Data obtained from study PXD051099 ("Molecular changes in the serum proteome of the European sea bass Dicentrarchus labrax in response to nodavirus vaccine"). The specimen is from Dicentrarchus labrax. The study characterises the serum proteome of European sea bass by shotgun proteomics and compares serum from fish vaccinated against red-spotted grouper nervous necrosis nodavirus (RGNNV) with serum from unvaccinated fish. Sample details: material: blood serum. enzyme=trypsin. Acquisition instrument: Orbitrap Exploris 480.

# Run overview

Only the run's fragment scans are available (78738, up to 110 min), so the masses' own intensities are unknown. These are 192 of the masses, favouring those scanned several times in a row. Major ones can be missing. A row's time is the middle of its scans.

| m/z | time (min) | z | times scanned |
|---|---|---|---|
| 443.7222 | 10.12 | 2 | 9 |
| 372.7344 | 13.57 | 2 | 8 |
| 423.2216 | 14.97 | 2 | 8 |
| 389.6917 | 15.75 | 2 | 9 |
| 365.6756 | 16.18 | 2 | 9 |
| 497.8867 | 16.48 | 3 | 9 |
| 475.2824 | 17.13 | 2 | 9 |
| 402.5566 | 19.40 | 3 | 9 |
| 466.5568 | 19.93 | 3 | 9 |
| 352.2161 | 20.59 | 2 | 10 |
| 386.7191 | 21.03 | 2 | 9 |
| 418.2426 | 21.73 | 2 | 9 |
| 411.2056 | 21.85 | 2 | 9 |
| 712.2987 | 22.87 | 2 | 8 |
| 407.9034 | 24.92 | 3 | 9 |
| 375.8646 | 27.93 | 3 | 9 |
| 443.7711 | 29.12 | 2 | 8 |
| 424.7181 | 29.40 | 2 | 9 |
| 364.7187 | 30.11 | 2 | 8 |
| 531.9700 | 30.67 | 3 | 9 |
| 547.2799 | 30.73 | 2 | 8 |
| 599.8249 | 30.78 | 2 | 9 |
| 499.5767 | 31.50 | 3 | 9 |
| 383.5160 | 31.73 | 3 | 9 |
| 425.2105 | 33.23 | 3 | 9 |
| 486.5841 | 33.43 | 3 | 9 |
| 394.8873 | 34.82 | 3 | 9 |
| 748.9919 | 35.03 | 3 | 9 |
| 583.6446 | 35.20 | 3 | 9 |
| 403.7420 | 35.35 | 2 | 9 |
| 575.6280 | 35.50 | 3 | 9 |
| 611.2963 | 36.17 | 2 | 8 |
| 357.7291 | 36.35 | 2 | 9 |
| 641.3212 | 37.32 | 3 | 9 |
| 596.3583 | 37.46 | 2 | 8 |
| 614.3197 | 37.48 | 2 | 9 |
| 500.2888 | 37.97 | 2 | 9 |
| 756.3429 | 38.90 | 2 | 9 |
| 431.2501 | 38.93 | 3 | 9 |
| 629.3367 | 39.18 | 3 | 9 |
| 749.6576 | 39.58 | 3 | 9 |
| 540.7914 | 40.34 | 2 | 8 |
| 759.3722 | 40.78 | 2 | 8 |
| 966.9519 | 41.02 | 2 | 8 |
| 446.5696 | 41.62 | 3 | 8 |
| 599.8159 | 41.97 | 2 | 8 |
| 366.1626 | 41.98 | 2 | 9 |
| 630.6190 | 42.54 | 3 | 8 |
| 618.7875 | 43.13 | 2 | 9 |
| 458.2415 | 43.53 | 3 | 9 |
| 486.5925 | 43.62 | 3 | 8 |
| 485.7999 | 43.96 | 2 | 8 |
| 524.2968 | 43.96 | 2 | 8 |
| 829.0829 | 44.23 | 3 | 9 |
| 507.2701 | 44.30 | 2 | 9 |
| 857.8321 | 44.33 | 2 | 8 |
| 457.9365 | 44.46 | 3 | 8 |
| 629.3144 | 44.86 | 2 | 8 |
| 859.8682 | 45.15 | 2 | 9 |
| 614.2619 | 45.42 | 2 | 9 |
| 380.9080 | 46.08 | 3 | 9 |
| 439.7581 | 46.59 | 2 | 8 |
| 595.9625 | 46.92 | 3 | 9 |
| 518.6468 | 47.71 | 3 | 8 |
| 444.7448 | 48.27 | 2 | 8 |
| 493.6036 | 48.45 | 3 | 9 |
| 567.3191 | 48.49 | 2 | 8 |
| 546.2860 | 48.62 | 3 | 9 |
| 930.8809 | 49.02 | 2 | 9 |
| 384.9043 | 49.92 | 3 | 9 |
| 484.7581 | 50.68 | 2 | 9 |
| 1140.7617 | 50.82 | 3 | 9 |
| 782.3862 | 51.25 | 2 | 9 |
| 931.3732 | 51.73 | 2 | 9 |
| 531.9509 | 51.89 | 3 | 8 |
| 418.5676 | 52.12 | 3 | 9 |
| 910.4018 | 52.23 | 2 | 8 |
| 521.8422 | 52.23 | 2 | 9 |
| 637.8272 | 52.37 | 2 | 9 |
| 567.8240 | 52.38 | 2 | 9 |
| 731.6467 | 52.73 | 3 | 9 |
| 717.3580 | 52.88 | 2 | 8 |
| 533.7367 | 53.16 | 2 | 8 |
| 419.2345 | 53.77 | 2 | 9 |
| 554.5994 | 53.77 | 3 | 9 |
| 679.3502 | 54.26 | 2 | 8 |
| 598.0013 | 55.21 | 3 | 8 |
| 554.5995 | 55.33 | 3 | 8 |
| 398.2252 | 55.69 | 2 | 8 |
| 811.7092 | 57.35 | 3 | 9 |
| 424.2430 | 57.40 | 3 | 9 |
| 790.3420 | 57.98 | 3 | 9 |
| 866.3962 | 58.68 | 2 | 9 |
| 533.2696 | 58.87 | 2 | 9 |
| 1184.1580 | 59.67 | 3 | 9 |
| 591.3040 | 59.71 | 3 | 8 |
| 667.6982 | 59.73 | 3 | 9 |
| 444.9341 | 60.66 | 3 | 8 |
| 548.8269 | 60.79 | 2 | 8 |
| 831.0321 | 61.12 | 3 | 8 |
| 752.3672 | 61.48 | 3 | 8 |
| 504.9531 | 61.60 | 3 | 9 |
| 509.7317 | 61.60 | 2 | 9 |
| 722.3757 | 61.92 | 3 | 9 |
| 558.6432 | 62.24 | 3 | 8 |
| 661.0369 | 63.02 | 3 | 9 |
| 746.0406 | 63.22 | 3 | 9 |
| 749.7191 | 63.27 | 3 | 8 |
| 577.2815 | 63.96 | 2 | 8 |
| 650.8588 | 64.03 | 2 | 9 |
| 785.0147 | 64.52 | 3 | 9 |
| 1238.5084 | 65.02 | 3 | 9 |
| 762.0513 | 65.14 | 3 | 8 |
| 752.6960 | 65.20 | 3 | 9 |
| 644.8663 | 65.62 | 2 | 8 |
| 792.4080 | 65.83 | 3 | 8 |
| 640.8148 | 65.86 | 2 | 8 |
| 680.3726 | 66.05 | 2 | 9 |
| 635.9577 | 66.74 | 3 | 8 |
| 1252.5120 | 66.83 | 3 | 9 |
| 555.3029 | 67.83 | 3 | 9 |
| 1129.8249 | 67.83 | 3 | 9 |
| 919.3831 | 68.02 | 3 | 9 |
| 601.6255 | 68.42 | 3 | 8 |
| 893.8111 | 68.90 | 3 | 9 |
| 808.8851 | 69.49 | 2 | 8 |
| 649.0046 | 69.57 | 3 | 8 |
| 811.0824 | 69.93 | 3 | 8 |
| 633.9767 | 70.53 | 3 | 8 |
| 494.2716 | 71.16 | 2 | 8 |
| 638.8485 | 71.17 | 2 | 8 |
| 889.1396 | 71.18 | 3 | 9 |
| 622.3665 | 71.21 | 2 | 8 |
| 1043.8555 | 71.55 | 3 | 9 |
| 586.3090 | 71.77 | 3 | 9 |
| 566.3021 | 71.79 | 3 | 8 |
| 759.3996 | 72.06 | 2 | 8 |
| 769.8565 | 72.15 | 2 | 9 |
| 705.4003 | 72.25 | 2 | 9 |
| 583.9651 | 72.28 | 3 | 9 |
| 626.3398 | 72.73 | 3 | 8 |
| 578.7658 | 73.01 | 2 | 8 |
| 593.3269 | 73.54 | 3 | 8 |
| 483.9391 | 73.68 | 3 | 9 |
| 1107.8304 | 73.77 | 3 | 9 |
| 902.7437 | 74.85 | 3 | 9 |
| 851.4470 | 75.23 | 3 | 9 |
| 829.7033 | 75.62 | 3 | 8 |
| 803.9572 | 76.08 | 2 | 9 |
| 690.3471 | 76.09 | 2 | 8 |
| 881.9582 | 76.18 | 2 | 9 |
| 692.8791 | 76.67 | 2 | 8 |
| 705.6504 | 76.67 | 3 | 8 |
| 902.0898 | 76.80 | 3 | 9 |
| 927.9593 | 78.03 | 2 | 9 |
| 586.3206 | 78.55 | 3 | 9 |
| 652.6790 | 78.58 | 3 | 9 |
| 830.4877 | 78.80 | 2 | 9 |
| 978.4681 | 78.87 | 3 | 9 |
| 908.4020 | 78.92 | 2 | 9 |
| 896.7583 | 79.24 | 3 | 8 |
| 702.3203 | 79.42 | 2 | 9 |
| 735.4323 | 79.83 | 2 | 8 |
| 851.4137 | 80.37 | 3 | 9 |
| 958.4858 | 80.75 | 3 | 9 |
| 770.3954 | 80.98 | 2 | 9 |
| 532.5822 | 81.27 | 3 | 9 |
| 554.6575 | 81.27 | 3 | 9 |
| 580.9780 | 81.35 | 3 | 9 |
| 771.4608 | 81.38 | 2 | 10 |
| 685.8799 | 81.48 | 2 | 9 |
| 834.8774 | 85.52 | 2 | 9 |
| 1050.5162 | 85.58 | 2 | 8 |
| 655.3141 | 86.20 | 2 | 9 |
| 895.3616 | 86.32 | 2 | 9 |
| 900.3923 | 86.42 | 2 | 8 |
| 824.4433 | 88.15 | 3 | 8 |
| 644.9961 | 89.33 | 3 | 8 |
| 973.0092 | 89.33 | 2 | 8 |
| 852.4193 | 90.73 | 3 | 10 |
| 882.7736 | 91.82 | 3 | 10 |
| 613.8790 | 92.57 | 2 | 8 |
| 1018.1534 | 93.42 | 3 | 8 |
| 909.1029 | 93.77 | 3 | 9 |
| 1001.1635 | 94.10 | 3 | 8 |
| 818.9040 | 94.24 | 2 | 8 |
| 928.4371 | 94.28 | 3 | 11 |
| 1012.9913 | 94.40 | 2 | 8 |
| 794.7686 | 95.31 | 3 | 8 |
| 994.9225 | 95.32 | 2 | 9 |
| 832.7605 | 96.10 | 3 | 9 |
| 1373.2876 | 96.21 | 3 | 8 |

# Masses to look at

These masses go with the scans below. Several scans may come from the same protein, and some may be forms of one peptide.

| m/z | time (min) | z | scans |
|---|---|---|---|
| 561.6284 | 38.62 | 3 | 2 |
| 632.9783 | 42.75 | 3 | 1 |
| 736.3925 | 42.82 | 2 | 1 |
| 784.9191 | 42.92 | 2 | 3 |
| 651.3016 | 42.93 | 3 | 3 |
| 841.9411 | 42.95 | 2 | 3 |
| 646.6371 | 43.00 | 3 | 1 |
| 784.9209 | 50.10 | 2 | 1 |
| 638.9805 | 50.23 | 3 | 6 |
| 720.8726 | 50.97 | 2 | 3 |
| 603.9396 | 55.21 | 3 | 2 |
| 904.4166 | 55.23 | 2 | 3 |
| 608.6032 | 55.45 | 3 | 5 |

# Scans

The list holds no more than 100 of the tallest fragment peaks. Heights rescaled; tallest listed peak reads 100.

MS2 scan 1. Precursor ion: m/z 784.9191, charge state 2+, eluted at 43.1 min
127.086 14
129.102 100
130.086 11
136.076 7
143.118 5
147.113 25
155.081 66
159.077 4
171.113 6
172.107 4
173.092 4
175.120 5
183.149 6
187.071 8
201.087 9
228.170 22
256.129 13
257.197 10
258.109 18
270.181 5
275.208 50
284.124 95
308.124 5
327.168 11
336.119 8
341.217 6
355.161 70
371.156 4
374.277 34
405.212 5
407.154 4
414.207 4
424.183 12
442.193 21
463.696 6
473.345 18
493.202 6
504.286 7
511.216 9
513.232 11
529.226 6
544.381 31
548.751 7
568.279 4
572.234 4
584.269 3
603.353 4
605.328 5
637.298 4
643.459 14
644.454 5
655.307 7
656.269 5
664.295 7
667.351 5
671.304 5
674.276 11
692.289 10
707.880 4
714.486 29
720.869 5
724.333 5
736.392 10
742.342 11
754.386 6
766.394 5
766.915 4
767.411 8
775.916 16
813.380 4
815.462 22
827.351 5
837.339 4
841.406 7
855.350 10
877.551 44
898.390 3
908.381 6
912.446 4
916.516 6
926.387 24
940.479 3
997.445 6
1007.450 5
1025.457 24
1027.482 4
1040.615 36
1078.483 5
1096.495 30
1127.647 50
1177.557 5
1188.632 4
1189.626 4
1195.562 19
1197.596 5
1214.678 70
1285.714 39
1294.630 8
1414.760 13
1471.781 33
Fragment annotation:
m/z 147.113: y1
m/z 275.208: y2
m/z 374.277: y3
m/z 473.345: y4
m/z 544.381: y5
m/z 714.486: y7
m/z 877.551: y8
m/z 1040.615: y9
m/z 1127.647: y10
m/z 1214.678: y11
m/z 1285.714: y12
m/z 1414.760: y13
m/z 707.880: y13^2
m/z 1471.781: y14
m/z 736.392: y14^2
m/z 155.081: b2
m/z 284.124: b3
m/z 355.161: b4
m/z 442.193: b5
m/z 529.226: b6
m/z 692.289: b7
m/z 855.350: b8
m/z 926.387: b9
m/z 1025.457: b10
m/z 1096.495: b11
m/z 1195.562: b12
m/z 1294.630: b13
m/z 129.102: y1-H2O
m/z 130.086: y1-NH3
m/z 257.197: y2-H2O
m/z 424.183: b5-H2O
m/z 511.216: b6-H2O
m/z 674.276: b7-H2O
m/z 837.339: b8-H2O
m/z 908.381: b9-H2O
m/z 1007.450: b10-H2O
m/z 1078.483: b11-H2O
m/z 1177.557: b12-H2O
m/z 127.086: a2
m/z 256.129: a3
m/z 327.168: a4
m/z 664.295: a7
m/z 827.351: a8
m/z 898.390: a9
m/z 775.916: prec-H2O^2
m/z 143.118: int(AV-CO)
m/z 159.077: int(AS)
m/z 171.113: int(AV)
m/z 173.092: int(EA-CO)
m/z 187.071: int(GE)
m/z 201.087: int(EA)
m/z 228.170: int(VK)
m/z 258.109: int(GEA)
m/z 270.181: int(VAV)
m/z 341.217: int(AVAV)
m/z 405.212: int(YAVA)
m/z 136.076: Y immonium
Hits:
- PGEASSYYAVAVVKK - confident
Source protein: a variant or close relative of Serotransferrin (A0A8C4EEN9)

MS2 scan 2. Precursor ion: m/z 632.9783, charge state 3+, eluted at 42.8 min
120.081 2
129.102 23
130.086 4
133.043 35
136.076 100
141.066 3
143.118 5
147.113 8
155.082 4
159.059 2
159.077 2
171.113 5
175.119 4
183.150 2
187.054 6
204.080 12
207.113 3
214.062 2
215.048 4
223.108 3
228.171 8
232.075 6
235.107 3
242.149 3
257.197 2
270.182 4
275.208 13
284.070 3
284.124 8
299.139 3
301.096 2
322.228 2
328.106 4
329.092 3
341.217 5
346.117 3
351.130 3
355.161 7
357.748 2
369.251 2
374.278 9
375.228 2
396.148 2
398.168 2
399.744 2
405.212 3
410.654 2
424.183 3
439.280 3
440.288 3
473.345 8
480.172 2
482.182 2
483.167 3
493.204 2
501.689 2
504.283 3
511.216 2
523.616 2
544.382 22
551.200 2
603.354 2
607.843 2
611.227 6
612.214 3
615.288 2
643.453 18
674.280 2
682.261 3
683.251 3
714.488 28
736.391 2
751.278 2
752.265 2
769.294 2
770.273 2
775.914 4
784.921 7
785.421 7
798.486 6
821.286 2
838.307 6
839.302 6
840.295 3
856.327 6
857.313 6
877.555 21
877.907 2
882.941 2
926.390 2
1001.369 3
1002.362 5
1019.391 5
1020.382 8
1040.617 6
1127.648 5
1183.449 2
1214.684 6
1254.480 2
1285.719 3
Relative to scan 1, this peptide measures about 328.09 Da heavier. Recurring here: that scan's y5, y7, y8, y9, y10, y11, y12 and y14^2. Shifted by that mass: that scan's b2 to 483.167 (b5 here), b3 to 612.214 (b6 here), b4 to 683.251 (b7 here), b5 to 770.273 (b8 here), b6 to 857.313 (b9 here).
Fragment annotation:
m/z 147.113: y1
m/z 275.208: y2
m/z 374.278: y3
m/z 473.345: y4
m/z 544.382: y5
m/z 643.453: y6
m/z 322.228: y6^2
m/z 714.488: y7
m/z 357.748: y7^2
m/z 877.555: y8
m/z 439.280: y8^2
m/z 1040.617: y9
m/z 1127.648: y10
m/z 1214.684: y11
m/z 607.843: y11^2
m/z 1285.719: y12
m/z 736.391: y14^2
m/z 784.921: y15^2
m/z 523.616: y15^3
m/z 232.075: b2
m/z 329.092: b3
m/z 483.167: b5
m/z 612.214: b6
m/z 683.251: b7
m/z 770.273: b8
m/z 857.313: b9
m/z 1020.382: b10
m/z 1183.449: b11
m/z 1254.480: b12
m/z 129.102: y1-H2O
m/z 130.086: y1-NH3
m/z 257.197: y2-H2O
m/z 775.914: y15-H2O^2
m/z 214.062: b2-H2O
m/z 752.265: b8-H2O
m/z 839.302: b9-H2O
m/z 840.295: b9-NH3
m/z 1002.362: b10-H2O
m/z 133.043: a1
m/z 204.080: a2
m/z 301.096: a3
m/z 141.066: int(AS-H2O)
m/z 143.118: int(AV-CO)
m/z 155.082: int(PG)
m/z 159.077: int(AS)
m/z 171.113: int(AV)
m/z 207.113: int(YA-CO)
m/z 228.171: int(VK)
m/z 235.107: int(YA)
m/z 242.149: int(AVA)
m/z 270.182: int(VAV)
m/z 284.124: int(PGE)
m/z 341.217: int(AVAV)
m/z 355.161: int(PGEA)
m/z 369.251: int(VAVV)
m/z 405.212: int(YAVA)
m/z 136.076: Y immonium
m/z 785.421: y15^2 13C
Hits:
- C[+57.0215]AN[-17.0265]PGEASSYYAVAVVKK - likely
Source protein: a variant or close relative of Serotransferrin (A0A8C4EEN9), if the peptide is right

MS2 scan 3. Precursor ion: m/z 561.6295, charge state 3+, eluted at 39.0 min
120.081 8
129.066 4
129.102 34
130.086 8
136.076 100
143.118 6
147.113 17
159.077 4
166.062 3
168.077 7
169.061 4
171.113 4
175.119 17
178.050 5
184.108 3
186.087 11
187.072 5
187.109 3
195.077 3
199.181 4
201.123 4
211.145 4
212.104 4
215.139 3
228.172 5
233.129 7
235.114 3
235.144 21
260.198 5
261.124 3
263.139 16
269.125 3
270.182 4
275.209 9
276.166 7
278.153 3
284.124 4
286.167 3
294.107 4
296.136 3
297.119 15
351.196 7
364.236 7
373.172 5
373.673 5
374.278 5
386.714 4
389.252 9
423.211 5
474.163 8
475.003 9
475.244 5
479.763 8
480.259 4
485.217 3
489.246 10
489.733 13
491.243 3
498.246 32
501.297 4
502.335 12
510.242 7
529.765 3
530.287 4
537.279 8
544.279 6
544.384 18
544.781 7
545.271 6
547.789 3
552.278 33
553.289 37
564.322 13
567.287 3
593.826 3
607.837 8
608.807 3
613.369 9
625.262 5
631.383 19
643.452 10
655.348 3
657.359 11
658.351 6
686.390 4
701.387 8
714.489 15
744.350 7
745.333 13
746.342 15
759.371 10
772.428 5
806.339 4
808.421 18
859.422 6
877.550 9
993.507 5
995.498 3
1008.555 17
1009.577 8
Against scan 1, this peptide measures about 114.04 Da heavier. Recurring here: scan 1's y1, y2, y3, y5, y7 and y8. Moved by the same mass: that scan's b2 to 269.125 (b3 here), b7 to 806.339 (b8 here).
Fragment annotation:
m/z 147.113: y1
m/z 275.209: y2
m/z 374.278: y3
m/z 544.384: y5
m/z 643.452: y6
m/z 714.489: y7
m/z 877.550: y8
m/z 564.322: y10^2
m/z 607.837: y11^2
m/z 212.104: b2
m/z 269.125: b3
m/z 806.339: b8
m/z 129.102: y1-H2O
m/z 130.086: y1-NH3
m/z 195.077: b2-NH3
m/z 625.262: b7-H2O
m/z 184.108: a2
m/z 270.182: int(VAV)
m/z 284.124: int(PGE)
m/z 136.076: Y immonium
Hits:
- NPGEASSYYAVAVVKK - confident
Source protein: a variant or close relative of Serotransferrin (A0A8C4EEN9)

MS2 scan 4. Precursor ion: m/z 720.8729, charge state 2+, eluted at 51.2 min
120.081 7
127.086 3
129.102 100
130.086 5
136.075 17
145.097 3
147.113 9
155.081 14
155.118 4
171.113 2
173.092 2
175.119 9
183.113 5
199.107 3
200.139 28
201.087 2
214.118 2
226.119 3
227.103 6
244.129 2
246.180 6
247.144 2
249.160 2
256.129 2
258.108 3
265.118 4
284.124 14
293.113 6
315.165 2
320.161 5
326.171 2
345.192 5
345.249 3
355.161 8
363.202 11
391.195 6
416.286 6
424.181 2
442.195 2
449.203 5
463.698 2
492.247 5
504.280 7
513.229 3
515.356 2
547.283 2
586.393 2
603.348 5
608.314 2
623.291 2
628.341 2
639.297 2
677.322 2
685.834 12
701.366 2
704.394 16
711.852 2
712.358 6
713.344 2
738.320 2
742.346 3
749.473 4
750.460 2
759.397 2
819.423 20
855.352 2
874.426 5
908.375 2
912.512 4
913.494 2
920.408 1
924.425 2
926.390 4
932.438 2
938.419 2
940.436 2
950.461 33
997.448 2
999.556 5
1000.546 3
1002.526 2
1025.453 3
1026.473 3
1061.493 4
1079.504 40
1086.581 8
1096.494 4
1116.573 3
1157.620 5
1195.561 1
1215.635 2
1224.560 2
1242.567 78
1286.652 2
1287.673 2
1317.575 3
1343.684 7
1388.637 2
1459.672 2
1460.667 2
Relative to scan 1, this peptide measures about 128.09 Da lighter. Recurring here: that scan's b4, b5, b8, b9, b10, b11, b12 and y1. Moved by the same mass: scan 1's y3 to 246.180 (y2 here), y4 to 345.249 (y3 here), y5 to 416.286 (y4 here), y7 to 586.393 (y6 here), y9 to 912.512 (y8 here).
Fragment annotation:
m/z 147.113: y1
m/z 246.180: y2
m/z 345.249: y3
m/z 416.286: y4
m/z 515.356: y5
m/z 586.393: y6
m/z 912.512: y8
m/z 999.556: y9
m/z 1086.581: y10
m/z 1157.620: y11
m/z 1286.652: y12
m/z 1343.684: y13
m/z 155.081: b2
m/z 284.124: b3
m/z 355.161: b4
m/z 442.195: b5
m/z 855.352: b8
m/z 926.390: b9
m/z 1025.453: b10
m/z 1096.494: b11
m/z 1195.561: b12
m/z 129.102: y1-H2O
m/z 130.086: y1-NH3
m/z 424.181: b5-H2O
m/z 908.375: b9-H2O
m/z 127.086: a2
m/z 256.129: a3
m/z 712.358: prec-NH3^2
m/z 258.108: int(GEA)
m/z 136.075: Y immonium
Hits:
- PGEASSYYAVAVVK - confident
Source protein: a variant or close relative of Serotransferrin (A0A8C4EEN9)

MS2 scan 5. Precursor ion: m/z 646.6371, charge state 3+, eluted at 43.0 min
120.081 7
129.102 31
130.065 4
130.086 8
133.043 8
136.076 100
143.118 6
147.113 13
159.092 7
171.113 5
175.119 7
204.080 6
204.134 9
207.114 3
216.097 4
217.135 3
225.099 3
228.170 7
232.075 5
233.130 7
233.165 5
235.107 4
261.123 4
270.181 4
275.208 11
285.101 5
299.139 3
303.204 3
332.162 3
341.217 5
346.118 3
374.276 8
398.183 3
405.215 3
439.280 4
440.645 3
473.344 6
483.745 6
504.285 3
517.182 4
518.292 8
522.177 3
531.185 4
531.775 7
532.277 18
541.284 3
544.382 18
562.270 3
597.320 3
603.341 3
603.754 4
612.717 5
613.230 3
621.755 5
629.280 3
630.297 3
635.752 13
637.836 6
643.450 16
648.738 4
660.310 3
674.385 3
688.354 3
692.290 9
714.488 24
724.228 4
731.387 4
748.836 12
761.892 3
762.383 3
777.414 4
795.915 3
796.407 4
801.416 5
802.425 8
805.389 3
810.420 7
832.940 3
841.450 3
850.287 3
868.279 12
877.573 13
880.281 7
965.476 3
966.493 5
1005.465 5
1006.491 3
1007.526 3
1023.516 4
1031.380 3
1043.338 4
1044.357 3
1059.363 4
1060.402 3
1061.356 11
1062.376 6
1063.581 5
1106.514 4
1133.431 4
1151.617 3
Compared with scan 3, the neutral mass is about 255.02 Da heavier. Recurring here: scan 3's y1, y2, y3, y5, y6 and y7. Shifted by that mass: scan 3's b8 to 1061.356 (b10 here).
Fragment annotation:
m/z 147.113: y1
m/z 275.208: y2
m/z 374.276: y3
m/z 473.344: y4
m/z 544.382: y5
m/z 643.450: y6
m/z 714.488: y7
m/z 439.280: y8^2
m/z 232.075: b2
m/z 346.118: b3
m/z 724.228: b7
m/z 1061.356: b10
m/z 129.102: y1-H2O
m/z 130.086: y1-NH3
m/z 880.281: b9-H2O
m/z 1043.338: b10-H2O
m/z 133.043: a1
m/z 204.080: a2
m/z 270.181: int(VAV)
m/z 341.217: int(AVAV)
m/z 405.215: int(YAVA)
m/z 136.076: Y immonium
Hits:
- C[+57.0215]ANPGEASSYYAVAVVKK, carrying an aluminium ion in place of three protons (+23.958 Da) at an undetermined site - probable
Source protein: a variant or close relative of Serotransferrin (A0A8C4EEN9)

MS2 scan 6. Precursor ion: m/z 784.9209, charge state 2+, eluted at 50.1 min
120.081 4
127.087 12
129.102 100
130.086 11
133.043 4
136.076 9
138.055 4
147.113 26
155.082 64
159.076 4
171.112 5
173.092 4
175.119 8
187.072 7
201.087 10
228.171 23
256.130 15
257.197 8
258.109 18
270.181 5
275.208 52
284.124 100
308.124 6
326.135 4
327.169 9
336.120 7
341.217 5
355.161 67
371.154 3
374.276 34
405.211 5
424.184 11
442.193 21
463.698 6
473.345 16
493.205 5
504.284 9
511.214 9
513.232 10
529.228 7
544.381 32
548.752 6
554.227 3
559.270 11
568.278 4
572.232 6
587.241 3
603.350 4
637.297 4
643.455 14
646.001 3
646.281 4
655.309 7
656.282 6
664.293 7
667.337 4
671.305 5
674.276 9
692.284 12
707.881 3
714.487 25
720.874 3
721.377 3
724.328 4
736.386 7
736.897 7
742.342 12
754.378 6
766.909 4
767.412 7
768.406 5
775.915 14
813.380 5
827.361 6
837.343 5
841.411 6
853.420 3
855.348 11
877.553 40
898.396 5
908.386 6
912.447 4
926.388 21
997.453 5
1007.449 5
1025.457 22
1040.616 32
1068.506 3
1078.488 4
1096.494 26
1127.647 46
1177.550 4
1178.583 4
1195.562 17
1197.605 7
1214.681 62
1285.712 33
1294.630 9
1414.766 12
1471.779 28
The same precursor as scan 1, but 7 min later. Shared peaks include that scan's y9, y10, y11, y12, y13, y13^2, y14 and y14^2.
Fragment annotation:
m/z 147.113: y1
m/z 275.208: y2
m/z 374.276: y3
m/z 473.345: y4
m/z 544.381: y5
m/z 643.455: y6
m/z 714.487: y7
m/z 877.553: y8
m/z 1040.616: y9
m/z 1127.647: y10
m/z 1214.681: y11
m/z 1285.712: y12
m/z 1414.766: y13
m/z 707.881: y13^2
m/z 1471.779: y14
m/z 736.386: y14^2
m/z 155.082: b2
m/z 284.124: b3
m/z 355.161: b4
m/z 442.193: b5
m/z 529.228: b6
m/z 692.284: b7
m/z 855.348: b8
m/z 926.388: b9
m/z 1025.457: b10
m/z 1096.494: b11
m/z 1195.562: b12
m/z 1294.630: b13
m/z 129.102: y1-H2O
m/z 130.086: y1-NH3
m/z 257.197: y2-H2O
m/z 424.184: b5-H2O
m/z 511.214: b6-H2O
m/z 674.276: b7-H2O
m/z 837.343: b8-H2O
m/z 908.386: b9-H2O
m/z 1007.449: b10-H2O
m/z 1078.488: b11-H2O
m/z 1177.550: b12-H2O
m/z 127.087: a2
m/z 256.130: a3
m/z 664.293: a7
m/z 827.361: a8
m/z 898.396: a9
m/z 1068.506: a11
m/z 775.915: prec-H2O^2
m/z 159.076: int(AS)
m/z 171.112: int(AV)
m/z 173.092: int(EA-CO)
m/z 187.072: int(GE)
m/z 201.087: int(EA)
m/z 228.171: int(VK)
m/z 258.109: int(GEA)
m/z 270.181: int(VAV)
m/z 341.217: int(AVAV)
m/z 405.211: int(YAVA)
m/z 136.076: Y immonium
Hits:
- PGEASSYYAVAVVKK - confident
Source protein: a variant or close relative of Serotransferrin (A0A8C4EEN9)

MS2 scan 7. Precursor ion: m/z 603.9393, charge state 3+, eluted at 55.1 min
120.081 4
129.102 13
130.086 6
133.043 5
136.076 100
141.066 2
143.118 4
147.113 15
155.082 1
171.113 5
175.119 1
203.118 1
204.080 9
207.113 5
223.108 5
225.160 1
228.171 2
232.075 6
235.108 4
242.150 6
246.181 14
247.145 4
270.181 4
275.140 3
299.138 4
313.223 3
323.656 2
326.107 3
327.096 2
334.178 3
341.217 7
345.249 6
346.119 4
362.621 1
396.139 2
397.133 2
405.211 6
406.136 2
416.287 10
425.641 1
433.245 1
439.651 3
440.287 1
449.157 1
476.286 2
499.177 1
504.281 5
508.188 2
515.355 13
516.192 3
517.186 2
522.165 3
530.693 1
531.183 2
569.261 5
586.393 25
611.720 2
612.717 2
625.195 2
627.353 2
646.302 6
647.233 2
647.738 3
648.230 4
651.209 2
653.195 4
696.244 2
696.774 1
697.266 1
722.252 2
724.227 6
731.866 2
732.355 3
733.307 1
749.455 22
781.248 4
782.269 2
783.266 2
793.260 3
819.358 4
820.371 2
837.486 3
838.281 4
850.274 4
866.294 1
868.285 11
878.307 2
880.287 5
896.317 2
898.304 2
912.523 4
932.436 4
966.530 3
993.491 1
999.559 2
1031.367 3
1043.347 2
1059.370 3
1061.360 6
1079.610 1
Relative to scan 5, this peptide measures about 128.09 Da lighter. Shared peaks include scan 5's b2, b3, b7, b10 and y1. Moved by the same mass: scan 5's y3 to 246.181 (y2 here), y4 to 345.249 (y3 here), y5 to 416.287 (y4 here), y6 to 515.355 (y5 here), y7 to 586.393 (y6 here).
Fragment annotation:
m/z 147.113: y1
m/z 246.181: y2
m/z 345.249: y3
m/z 416.287: y4
m/z 515.355: y5
m/z 586.393: y6
m/z 749.455: y7
m/z 912.523: y8
m/z 999.559: y9
m/z 232.075: b2
m/z 346.119: b3
m/z 653.195: b6
m/z 724.227: b7
m/z 898.304: b9
m/z 1061.360: b10
m/z 129.102: y1-H2O
m/z 130.086: y1-NH3
m/z 228.171: y2-H2O
m/z 793.260: b8-H2O
m/z 880.287: b9-H2O
m/z 1043.347: b10-H2O
m/z 133.043: a1
m/z 204.080: a2
m/z 625.195: a6
m/z 143.118: int(AV-CO)
m/z 155.082: int(PG)
m/z 171.113: int(AV)
m/z 207.113: int(YA-CO)
m/z 235.108: int(YA)
m/z 242.150: int(AVA)
m/z 270.181: int(VAV)
m/z 334.178: int(YAV)
m/z 341.217: int(AVAV)
m/z 405.211: int(YAVA)
m/z 136.076: Y immonium
Hits:
- C[+57.0215]ANPGEASSYYAVAVVK with an aluminium ion in place of three protons (+23.958 Da); the site is not settled - probable
Source protein: a variant or close relative of Serotransferrin (A0A8C4EEN9)

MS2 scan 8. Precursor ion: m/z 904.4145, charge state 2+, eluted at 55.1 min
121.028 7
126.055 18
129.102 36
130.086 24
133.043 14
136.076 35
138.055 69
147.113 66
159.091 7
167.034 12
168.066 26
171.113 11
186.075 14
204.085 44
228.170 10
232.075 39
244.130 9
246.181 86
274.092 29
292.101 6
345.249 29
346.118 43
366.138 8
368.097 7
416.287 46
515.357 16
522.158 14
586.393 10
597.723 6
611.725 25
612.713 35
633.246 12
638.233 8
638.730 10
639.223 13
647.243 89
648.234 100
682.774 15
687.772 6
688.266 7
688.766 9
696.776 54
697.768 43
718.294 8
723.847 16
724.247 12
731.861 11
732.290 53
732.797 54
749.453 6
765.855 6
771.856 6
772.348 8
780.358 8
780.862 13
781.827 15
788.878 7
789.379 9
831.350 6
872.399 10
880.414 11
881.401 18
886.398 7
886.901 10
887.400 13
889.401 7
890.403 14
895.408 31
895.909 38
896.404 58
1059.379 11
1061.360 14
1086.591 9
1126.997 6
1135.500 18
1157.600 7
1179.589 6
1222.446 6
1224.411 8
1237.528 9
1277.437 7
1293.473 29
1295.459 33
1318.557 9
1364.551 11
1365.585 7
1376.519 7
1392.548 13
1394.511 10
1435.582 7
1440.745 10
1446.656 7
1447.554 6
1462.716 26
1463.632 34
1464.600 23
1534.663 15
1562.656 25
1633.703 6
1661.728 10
Relative to scan 7, this peptide measures about 1.98 Da lighter. The peaks in common include scan 7's b3, y1, y2, y3, y4, y5, y6 and y7. Moved by the same mass: scan 7's b10 to 1059.379.
Fragment annotation:
m/z 147.113: y1
m/z 246.181: y2
m/z 345.249: y3
m/z 416.287: y4
m/z 515.357: y5
m/z 586.393: y6
m/z 749.453: y7
m/z 1086.591: y10
m/z 1462.716: y14
m/z 731.861: y14^2
m/z 788.878: y15^2
m/z 232.075: b2
m/z 346.118: b3
m/z 1059.379: b10
m/z 1222.446: b11
m/z 1293.473: b12
m/z 1392.548: b13
m/z 1562.656: b15
m/z 1661.728: b16
m/z 129.102: y1-H2O
m/z 130.086: y1-NH3
m/z 228.170: y2-H2O
m/z 133.043: a1
m/z 1364.551: a13
m/z 1534.663: a15
m/z 895.408: prec-H2O^2
m/z 895.909: prec-NH3^2
m/z 136.076: Y immonium
m/z 789.379: y15^2 13C
m/z 896.404: prec-NH3^2 13C
Hits:
- C[+57.0215]ANPGEASSYYAVAVVK and a sodium ion in place of a proton (+21.982 Da), position not fixed by the fragments - probable
Source protein: a variant or close relative of Serotransferrin (A0A8C4EEN9)

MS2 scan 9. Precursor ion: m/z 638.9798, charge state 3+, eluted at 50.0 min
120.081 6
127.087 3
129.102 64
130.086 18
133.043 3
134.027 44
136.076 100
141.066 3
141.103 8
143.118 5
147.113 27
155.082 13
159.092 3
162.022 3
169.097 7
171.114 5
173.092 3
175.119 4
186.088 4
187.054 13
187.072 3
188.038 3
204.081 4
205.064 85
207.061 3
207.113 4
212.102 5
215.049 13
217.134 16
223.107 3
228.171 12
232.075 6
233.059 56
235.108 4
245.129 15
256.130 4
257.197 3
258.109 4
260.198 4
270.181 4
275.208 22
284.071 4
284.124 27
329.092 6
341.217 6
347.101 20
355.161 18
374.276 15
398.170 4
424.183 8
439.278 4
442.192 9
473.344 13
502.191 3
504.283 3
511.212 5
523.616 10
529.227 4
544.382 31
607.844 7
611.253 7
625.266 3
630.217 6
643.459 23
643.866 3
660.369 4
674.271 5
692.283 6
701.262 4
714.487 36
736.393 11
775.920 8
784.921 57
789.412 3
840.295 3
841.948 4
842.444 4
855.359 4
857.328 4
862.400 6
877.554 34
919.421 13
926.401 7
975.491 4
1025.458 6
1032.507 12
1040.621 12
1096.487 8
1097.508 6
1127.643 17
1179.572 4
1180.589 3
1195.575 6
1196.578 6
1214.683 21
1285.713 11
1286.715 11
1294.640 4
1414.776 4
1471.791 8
Relative to scan 5, this peptide measures about 22.97 Da lighter. Recurring here: that scan's y1, y2, y3, y4, y5, y6, y7 and y8^2. Moved by the same mass: scan 5's b7 to 701.262.
Fragment annotation:
m/z 147.113: y1
m/z 275.208: y2
m/z 374.276: y3
m/z 473.344: y4
m/z 544.382: y5
m/z 643.459: y6
m/z 714.487: y7
m/z 877.554: y8
m/z 439.278: y8^2
m/z 1040.621: y9
m/z 1127.643: y10
m/z 1214.683: y11
m/z 607.844: y11^2
m/z 1285.713: y12
m/z 1414.776: y13
m/z 1471.791: y14
m/z 736.393: y14^2
m/z 784.921: y15^2
m/z 523.616: y15^3
m/z 842.444: y16^2
m/z 232.075: b2
m/z 347.101: b3
m/z 630.217: b6
m/z 701.262: b7
m/z 129.102: y1-H2O
m/z 130.086: y1-NH3
m/z 257.197: y2-H2O
m/z 775.920: y15-H2O^2
m/z 329.092: b3-H2O
m/z 133.043: a1
m/z 204.081: a2
m/z 127.087: int(PG-CO)
m/z 143.118: int(AV-CO)
m/z 155.082: int(PG)
m/z 171.114: int(AV)
m/z 187.072: int(AN[+0.9840])
m/z 207.113: int(YA-CO)
m/z 228.171: int(VK)
m/z 235.108: int(YA)
m/z 258.109: int(GEA)
m/z 270.181: int(VAV)
m/z 284.124: int(AN[+0.9840]P)
m/z 341.217: int(AVAV)
m/z 355.161: int(PGEA)
m/z 398.170: int(YYA)
m/z 442.192: int(PGEAS)
m/z 529.227: int(PGEASS)
m/z 136.076: Y immonium
m/z 1286.715: y12 13C
Hits:
- C[+57.0215]AN[+0.9840]PGEASSYYAVAVVKK - probable
Source protein: a variant or close relative of Serotransferrin (A0A8C4EEN9)

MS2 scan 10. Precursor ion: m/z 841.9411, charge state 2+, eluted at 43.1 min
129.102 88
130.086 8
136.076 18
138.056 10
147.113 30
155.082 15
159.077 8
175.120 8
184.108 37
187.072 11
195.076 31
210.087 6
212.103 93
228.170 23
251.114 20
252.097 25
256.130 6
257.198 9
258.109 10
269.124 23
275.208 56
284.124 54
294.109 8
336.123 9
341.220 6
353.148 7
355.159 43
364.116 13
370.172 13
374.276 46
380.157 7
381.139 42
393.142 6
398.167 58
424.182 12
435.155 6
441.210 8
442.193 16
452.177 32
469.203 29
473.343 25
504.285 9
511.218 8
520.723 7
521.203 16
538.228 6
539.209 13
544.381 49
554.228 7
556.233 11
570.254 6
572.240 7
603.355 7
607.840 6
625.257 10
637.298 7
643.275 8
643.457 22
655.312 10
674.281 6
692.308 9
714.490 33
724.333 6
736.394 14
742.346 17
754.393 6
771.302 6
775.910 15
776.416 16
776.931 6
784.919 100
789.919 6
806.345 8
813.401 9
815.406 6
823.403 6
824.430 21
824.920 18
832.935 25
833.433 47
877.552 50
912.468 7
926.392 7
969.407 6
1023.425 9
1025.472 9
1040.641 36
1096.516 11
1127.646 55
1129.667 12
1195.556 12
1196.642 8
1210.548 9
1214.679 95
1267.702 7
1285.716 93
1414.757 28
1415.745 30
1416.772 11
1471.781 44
The same neutral mass as scan 3, at another charge, but 4 min later. Shared peaks include that scan's b3, y1, y2, y3, y5, y7, y8 and y11^2.
Fragment annotation:
m/z 147.113: y1
m/z 275.208: y2
m/z 374.276: y3
m/z 473.343: y4
m/z 544.381: y5
m/z 714.490: y7
m/z 877.552: y8
m/z 1127.646: y10
m/z 1214.679: y11
m/z 607.840: y11^2
m/z 1285.716: y12
m/z 1414.757: y13
m/z 1471.781: y14
m/z 736.394: y14^2
m/z 784.919: y15^2
m/z 212.103: b2
m/z 269.124: b3
m/z 398.167: b4
m/z 469.203: b5
m/z 556.233: b6
m/z 1210.548: b12
m/z 129.102: y1-H2O
m/z 130.086: y1-NH3
m/z 257.198: y2-H2O
m/z 1267.702: y12-H2O
m/z 775.910: y15-H2O^2
m/z 195.076: b2-NH3
m/z 251.114: b3-H2O
m/z 252.097: b3-NH3
m/z 380.157: b4-H2O
m/z 381.139: b4-NH3
m/z 452.177: b5-NH3
m/z 538.228: b6-H2O
m/z 539.209: b6-NH3
m/z 625.257: b7-H2O
m/z 184.108: a2
m/z 370.172: a4
m/z 441.210: a5
m/z 832.935: prec-H2O^2
m/z 833.433: prec-NH3^2
m/z 155.082: int(PG)
m/z 159.077: int(AS)
m/z 187.072: int(GE)
m/z 228.170: int(VK)
m/z 258.109: int(GEA)
m/z 284.124: int(PGE)
m/z 341.220: int(AVAV)
m/z 355.159: int(PGEA)
m/z 442.193: int(PGEAS)
m/z 136.076: Y immonium
m/z 776.416: y15-H2O^2 13C
Hits:
- NPGEASSYYAVAVVKK - confident
Source protein: a variant or close relative of Serotransferrin (A0A8C4EEN9)

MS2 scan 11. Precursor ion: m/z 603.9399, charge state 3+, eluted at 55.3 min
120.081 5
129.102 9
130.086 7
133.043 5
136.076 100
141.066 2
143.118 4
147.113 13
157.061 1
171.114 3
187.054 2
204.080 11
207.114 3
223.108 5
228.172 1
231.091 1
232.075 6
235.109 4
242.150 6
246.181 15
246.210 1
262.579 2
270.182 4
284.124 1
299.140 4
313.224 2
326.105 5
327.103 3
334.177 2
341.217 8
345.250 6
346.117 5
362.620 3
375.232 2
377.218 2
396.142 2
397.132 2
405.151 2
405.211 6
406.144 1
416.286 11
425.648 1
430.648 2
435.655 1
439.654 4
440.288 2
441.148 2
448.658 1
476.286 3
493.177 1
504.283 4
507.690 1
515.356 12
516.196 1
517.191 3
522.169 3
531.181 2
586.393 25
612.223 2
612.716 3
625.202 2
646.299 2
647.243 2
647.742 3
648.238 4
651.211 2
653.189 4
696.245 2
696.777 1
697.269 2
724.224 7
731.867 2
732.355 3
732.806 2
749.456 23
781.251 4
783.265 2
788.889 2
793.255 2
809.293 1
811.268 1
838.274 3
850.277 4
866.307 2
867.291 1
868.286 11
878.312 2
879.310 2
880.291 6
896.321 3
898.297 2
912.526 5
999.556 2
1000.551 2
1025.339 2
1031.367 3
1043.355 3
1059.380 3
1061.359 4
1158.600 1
The same precursor as scan 7 and at about the same time. The peaks in common include that scan's y2, y3, y4, y5, y6, y7, y8 and y9.
Fragment annotation:
m/z 147.113: y1
m/z 246.181: y2
m/z 345.250: y3
m/z 416.286: y4
m/z 515.356: y5
m/z 586.393: y6
m/z 749.456: y7
m/z 375.232: y7^2
m/z 912.526: y8
m/z 999.556: y9
m/z 232.075: b2
m/z 346.117: b3
m/z 653.189: b6
m/z 724.224: b7
m/z 811.268: b8
m/z 898.297: b9
m/z 1061.359: b10
m/z 129.102: y1-H2O
m/z 130.086: y1-NH3
m/z 228.172: y2-H2O
m/z 793.255: b8-H2O
m/z 880.291: b9-H2O
m/z 1043.355: b10-H2O
m/z 133.043: a1
m/z 204.080: a2
m/z 625.202: a6
m/z 783.265: a8
m/z 143.118: int(AV-CO)
m/z 171.114: int(AV)
m/z 207.114: int(YA-CO)
m/z 235.109: int(YA)
m/z 242.150: int(AVA)
m/z 270.182: int(VAV)
m/z 334.177: int(YAV)
m/z 341.217: int(AVAV)
m/z 405.211: int(YAVA)
m/z 136.076: Y immonium
m/z 1000.551: y9 13C
Hits:
- C[+57.0215]ANPGEASSYYAVAVVK, carrying an aluminium ion in place of three protons (+23.958 Da) at an undetermined site - probable
Source protein: a variant or close relative of Serotransferrin (A0A8C4EEN9)

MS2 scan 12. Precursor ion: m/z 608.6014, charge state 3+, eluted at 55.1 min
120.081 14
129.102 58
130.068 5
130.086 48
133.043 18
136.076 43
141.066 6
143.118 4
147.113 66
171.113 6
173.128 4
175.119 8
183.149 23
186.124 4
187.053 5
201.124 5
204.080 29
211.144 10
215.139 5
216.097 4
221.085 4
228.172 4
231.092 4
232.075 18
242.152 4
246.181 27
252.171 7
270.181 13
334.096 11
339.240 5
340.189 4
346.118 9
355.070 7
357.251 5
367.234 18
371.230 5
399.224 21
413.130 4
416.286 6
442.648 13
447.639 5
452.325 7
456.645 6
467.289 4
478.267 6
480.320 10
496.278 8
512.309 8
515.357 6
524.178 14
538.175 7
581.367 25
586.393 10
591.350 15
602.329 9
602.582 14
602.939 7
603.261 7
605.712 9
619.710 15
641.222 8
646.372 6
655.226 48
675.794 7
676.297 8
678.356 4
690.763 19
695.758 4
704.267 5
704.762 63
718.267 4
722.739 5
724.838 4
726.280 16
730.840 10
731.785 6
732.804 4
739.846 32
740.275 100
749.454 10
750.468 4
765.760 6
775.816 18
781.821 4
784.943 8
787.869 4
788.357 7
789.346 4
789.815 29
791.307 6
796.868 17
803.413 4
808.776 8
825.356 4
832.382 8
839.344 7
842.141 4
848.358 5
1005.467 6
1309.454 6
Compared with scan 11, this peptide measures about 13.98 Da heavier. Shared peaks include scan 11's b2, b3, y1, y2, y4, y5, y6 and y7.
Fragment annotation:
m/z 147.113: y1
m/z 246.181: y2
m/z 173.128: y3^2
m/z 416.286: y4
m/z 515.357: y5
m/z 586.393: y6
m/z 749.454: y7
m/z 739.846: y14^2
m/z 796.868: y15^2
m/z 832.382: y16^2
m/z 232.075: b2
m/z 346.118: b3
m/z 1309.454: b12
m/z 129.102: y1-H2O
m/z 130.086: y1-NH3
m/z 228.172: y2-H2O
m/z 730.840: y14-H2O^2
m/z 787.869: y15-H2O^2
m/z 788.357: y15-NH3^2
m/z 133.043: a1
m/z 204.080: a2
m/z 242.152: int(AVA)
m/z 270.181: int(VAV)
m/z 136.076: Y immonium
Hits:
- C[+57.0215]ANPGEASSYYAVAVVK with a calcium ion in place of two protons (+37.947 Da) (unlocalised) - probable
Source protein: a variant or close relative of Serotransferrin (A0A8C4EEN9)

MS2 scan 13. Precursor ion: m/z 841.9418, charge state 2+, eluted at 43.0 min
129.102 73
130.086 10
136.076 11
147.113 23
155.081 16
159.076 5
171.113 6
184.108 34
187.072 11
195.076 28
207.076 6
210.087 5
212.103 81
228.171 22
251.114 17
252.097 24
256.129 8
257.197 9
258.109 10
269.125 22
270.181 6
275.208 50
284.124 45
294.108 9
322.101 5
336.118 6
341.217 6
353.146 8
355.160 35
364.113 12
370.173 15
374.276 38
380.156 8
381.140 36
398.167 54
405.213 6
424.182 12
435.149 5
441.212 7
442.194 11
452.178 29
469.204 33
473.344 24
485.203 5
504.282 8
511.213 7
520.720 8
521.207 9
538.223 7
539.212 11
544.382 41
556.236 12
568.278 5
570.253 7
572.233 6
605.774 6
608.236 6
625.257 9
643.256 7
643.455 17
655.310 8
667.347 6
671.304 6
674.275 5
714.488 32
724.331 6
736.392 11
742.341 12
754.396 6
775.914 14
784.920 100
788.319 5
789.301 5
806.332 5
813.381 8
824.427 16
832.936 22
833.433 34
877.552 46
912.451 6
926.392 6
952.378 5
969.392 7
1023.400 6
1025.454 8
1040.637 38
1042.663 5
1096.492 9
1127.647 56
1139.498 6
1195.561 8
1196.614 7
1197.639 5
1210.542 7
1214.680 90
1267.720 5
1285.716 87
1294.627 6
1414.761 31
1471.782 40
Same precursor as scan 10 and at about the same time. The peaks in common include scan 10's y8, y10, y11, y12, y13, y14, y14^2 and y15^2.
Fragment annotation:
m/z 147.113: y1
m/z 275.208: y2
m/z 374.276: y3
m/z 473.344: y4
m/z 544.382: y5
m/z 643.455: y6
m/z 714.488: y7
m/z 877.552: y8
m/z 1127.647: y10
m/z 1214.680: y11
m/z 1285.716: y12
m/z 1414.761: y13
m/z 1471.782: y14
m/z 736.392: y14^2
m/z 784.920: y15^2
m/z 212.103: b2
m/z 269.125: b3
m/z 398.167: b4
m/z 469.204: b5
m/z 556.236: b6
m/z 806.332: b8
m/z 969.392: b9
m/z 1139.498: b11
m/z 1210.542: b12
m/z 129.102: y1-H2O
m/z 130.086: y1-NH3
m/z 257.197: y2-H2O
m/z 775.914: y15-H2O^2
m/z 195.076: b2-NH3
m/z 251.114: b3-H2O
m/z 252.097: b3-NH3
m/z 380.156: b4-H2O
m/z 381.140: b4-NH3
m/z 452.178: b5-NH3
m/z 538.223: b6-H2O
m/z 539.212: b6-NH3
m/z 625.257: b7-H2O
m/z 788.319: b8-H2O
m/z 789.301: b8-NH3
m/z 1023.400: b10-NH3
m/z 184.108: a2
m/z 370.173: a4
m/z 441.212: a5
m/z 832.936: prec-H2O^2
m/z 833.433: prec-NH3^2
m/z 155.081: int(PG)
m/z 159.076: int(AS)
m/z 171.113: int(AV)
m/z 187.072: int(GE)
m/z 228.171: int(VK)
m/z 258.109: int(GEA)
m/z 270.181: int(VAV)
m/z 284.124: int(PGE)
m/z 341.217: int(AVAV)
m/z 355.160: int(PGEA)
m/z 405.213: int(YAVA)
m/z 442.194: int(PGEAS)
m/z 485.203: int(SYYA)
m/z 136.076: Y immonium
Hits:
- NPGEASSYYAVAVVKK - confident
Source protein: a variant or close relative of Serotransferrin (A0A8C4EEN9)

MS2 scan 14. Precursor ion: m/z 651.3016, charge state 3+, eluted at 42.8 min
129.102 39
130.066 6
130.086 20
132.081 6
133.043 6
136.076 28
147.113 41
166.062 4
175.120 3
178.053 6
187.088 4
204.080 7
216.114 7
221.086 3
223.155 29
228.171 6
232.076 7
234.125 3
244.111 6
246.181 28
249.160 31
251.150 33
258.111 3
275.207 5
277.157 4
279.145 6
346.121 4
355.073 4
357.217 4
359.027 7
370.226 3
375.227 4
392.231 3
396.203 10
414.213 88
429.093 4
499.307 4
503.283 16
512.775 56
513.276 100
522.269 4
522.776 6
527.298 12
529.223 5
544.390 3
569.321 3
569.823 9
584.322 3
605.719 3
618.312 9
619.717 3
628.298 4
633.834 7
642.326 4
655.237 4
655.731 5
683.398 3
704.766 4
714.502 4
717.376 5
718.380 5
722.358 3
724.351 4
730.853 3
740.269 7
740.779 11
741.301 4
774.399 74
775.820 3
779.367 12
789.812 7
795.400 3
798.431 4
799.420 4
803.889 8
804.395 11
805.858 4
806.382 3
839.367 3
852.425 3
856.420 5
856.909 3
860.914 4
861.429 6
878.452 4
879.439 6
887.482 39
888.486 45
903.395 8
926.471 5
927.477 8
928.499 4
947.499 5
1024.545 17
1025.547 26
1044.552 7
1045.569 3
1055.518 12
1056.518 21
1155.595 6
Fragment annotation: no assignments
Hits: unknown

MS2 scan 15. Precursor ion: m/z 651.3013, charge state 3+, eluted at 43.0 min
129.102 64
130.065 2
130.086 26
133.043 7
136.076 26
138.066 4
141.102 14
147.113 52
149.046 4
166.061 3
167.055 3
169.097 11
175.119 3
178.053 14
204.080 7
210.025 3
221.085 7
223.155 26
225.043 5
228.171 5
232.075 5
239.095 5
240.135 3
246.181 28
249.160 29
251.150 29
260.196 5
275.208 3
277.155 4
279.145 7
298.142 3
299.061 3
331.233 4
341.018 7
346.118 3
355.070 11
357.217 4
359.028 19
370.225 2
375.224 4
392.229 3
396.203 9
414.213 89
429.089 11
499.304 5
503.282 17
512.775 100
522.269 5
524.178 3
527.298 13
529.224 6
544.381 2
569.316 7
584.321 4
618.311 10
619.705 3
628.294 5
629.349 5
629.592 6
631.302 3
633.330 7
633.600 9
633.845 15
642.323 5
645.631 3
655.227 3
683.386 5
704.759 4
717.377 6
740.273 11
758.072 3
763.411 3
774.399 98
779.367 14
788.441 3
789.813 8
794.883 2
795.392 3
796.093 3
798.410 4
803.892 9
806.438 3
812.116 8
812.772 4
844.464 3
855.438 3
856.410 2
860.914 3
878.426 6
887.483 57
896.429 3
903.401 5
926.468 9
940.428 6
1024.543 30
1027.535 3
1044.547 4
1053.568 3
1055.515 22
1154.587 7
Fragment annotation:
m/z 147.113: y1
m/z 275.208: y2
m/z 544.381: y5
m/z 803.892: y15^2
m/z 860.914: y16^2
m/z 896.429: y17^2
m/z 232.075: b2
m/z 346.118: b3
m/z 903.401: b17^2
m/z 129.102: y1-H2O
m/z 130.086: y1-NH3
m/z 794.883: y15-H2O^2
m/z 133.043: a1
m/z 204.080: a2
m/z 645.631: prec-NH3^3
m/z 136.076: Y immonium
m/z 795.392: y15-H2O^2 13C
Hits:
- C[+57.0215]ANPGEASSYYAVAVVKK with a calcium ion in place of two protons (+37.947 Da); the site is not settled - possible
Source protein: a variant or close relative of Serotransferrin (A0A8C4EEN9), if the peptide is right

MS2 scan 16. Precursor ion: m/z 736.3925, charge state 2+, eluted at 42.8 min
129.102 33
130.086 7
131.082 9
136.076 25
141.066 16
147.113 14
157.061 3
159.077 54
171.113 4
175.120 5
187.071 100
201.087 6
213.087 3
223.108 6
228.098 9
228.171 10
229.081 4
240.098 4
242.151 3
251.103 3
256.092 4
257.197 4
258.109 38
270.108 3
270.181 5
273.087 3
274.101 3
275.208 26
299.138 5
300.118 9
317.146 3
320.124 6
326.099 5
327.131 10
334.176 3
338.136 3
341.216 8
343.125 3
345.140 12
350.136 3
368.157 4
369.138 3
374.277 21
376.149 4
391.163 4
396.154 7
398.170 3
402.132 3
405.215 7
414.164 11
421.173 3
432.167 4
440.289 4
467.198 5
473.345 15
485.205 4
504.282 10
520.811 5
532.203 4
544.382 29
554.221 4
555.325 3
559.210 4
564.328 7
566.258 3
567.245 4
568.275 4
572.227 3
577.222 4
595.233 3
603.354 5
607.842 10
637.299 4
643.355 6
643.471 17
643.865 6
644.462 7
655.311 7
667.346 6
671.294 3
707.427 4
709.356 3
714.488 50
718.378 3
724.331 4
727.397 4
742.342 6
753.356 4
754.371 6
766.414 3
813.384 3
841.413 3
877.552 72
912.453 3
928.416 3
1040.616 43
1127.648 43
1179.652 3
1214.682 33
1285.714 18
Relative to scan 1, this peptide measures about 97.05 Da lighter. The peaks in common include that scan's y4, y5, y7, y8, y9, y10, y11 and y12. Shifted by that mass: scan 1's b3 to 187.071 (b2 here), b4 to 258.109 (b3 here), b5 to 345.140 (b4 here), b7 to 595.233 (b6 here).
Fragment annotation:
m/z 147.113: y1
m/z 275.208: y2
m/z 374.277: y3
m/z 473.345: y4
m/z 544.382: y5
m/z 714.488: y7
m/z 877.552: y8
m/z 1040.616: y9
m/z 520.811: y9^2
m/z 1127.648: y10
m/z 564.328: y10^2
m/z 1214.682: y11
m/z 607.842: y11^2
m/z 1285.714: y12
m/z 187.071: b2
m/z 258.109: b3
m/z 345.140: b4
m/z 595.233: b6
m/z 129.102: y1-H2O
m/z 130.086: y1-NH3
m/z 257.197: y2-H2O
m/z 555.325: y10-H2O^2
m/z 240.098: b3-H2O
m/z 327.131: b4-H2O
m/z 414.164: b5-H2O
m/z 577.222: b6-H2O
m/z 159.077: a2
m/z 317.146: a4
m/z 567.245: a6
m/z 171.113: int(AV)
m/z 201.087: int(EA)
m/z 223.108: int(SY-CO)
m/z 228.171: int(VK)
m/z 242.151: int(AVA)
m/z 251.103: int(SY)
m/z 270.181: int(VAV)
m/z 320.124: int(SSY-H2O)
m/z 334.176: int(YAV)
m/z 338.136: int(SSY)
m/z 341.216: int(AVAV)
m/z 398.170: int(YYA)
m/z 405.215: int(YAVA)
m/z 485.205: int(SYYA)
m/z 136.076: Y immonium
Hits:
- GEASSYYAVAVVKK - confident
Source protein: a variant or close relative of Serotransferrin (A0A8C4EEN9)

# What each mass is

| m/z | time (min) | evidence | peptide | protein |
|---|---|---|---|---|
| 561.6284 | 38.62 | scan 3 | NPGEASSYYAVAVVKK | a variant or close relative of Serotransferrin (A0A8C4EEN9) |
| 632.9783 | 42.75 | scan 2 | C[+57.0215]AN[-17.0265]PGEASSYYAVAVVKK (uncertain) | a variant or close relative of Serotransferrin (A0A8C4EEN9), if the peptide is right |
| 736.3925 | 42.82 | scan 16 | GEASSYYAVAVVKK | a variant or close relative of Serotransferrin (A0A8C4EEN9) |
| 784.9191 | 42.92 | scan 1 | PGEASSYYAVAVVKK | a variant or close relative of Serotransferrin (A0A8C4EEN9) |
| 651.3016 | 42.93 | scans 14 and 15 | C[+57.0215]ANPGEASSYYAVAVVKK and a calcium ion in place of two protons (+37.947 Da), position not fixed by the fragments (only a guess) | a variant or close relative of Serotransferrin (A0A8C4EEN9), if the peptide is right |
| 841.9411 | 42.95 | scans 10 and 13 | NPGEASSYYAVAVVKK | a variant or close relative of Serotransferrin (A0A8C4EEN9) |
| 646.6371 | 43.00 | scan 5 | C[+57.0215]ANPGEASSYYAVAVVKK plus an aluminium ion in place of three protons (+23.958 Da), site not determined | a variant or close relative of Serotransferrin (A0A8C4EEN9) |
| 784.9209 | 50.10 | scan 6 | PGEASSYYAVAVVKK | a variant or close relative of Serotransferrin (A0A8C4EEN9) |
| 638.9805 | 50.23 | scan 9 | C[+57.0215]AN[+0.9840]PGEASSYYAVAVVKK | a variant or close relative of Serotransferrin (A0A8C4EEN9) |
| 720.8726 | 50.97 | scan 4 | PGEASSYYAVAVVK | a variant or close relative of Serotransferrin (A0A8C4EEN9) |
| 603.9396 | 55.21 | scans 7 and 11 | C[+57.0215]ANPGEASSYYAVAVVK and an aluminium ion in place of three protons (+23.958 Da), position not fixed by the fragments | a variant or close relative of Serotransferrin (A0A8C4EEN9) |
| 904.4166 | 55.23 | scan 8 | C[+57.0215]ANPGEASSYYAVAVVK and a sodium ion in place of a proton (+21.982 Da), position not fixed by the fragments | a variant or close relative of Serotransferrin (A0A8C4EEN9) |
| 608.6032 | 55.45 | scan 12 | C[+57.0215]ANPGEASSYYAVAVVK and a calcium ion in place of two protons (+37.947 Da), position not fixed by the fragments | a variant or close relative of Serotransferrin (A0A8C4EEN9) |

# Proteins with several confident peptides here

- Scans 1, 3, 4, 5, 6, 7, 8, 9, 10, 11, 12, 13 and 16: 6 peptides of Serotransferrin (A0A8C4EEN9) or of its close relatives. Scans 2 and 15 may belong here too.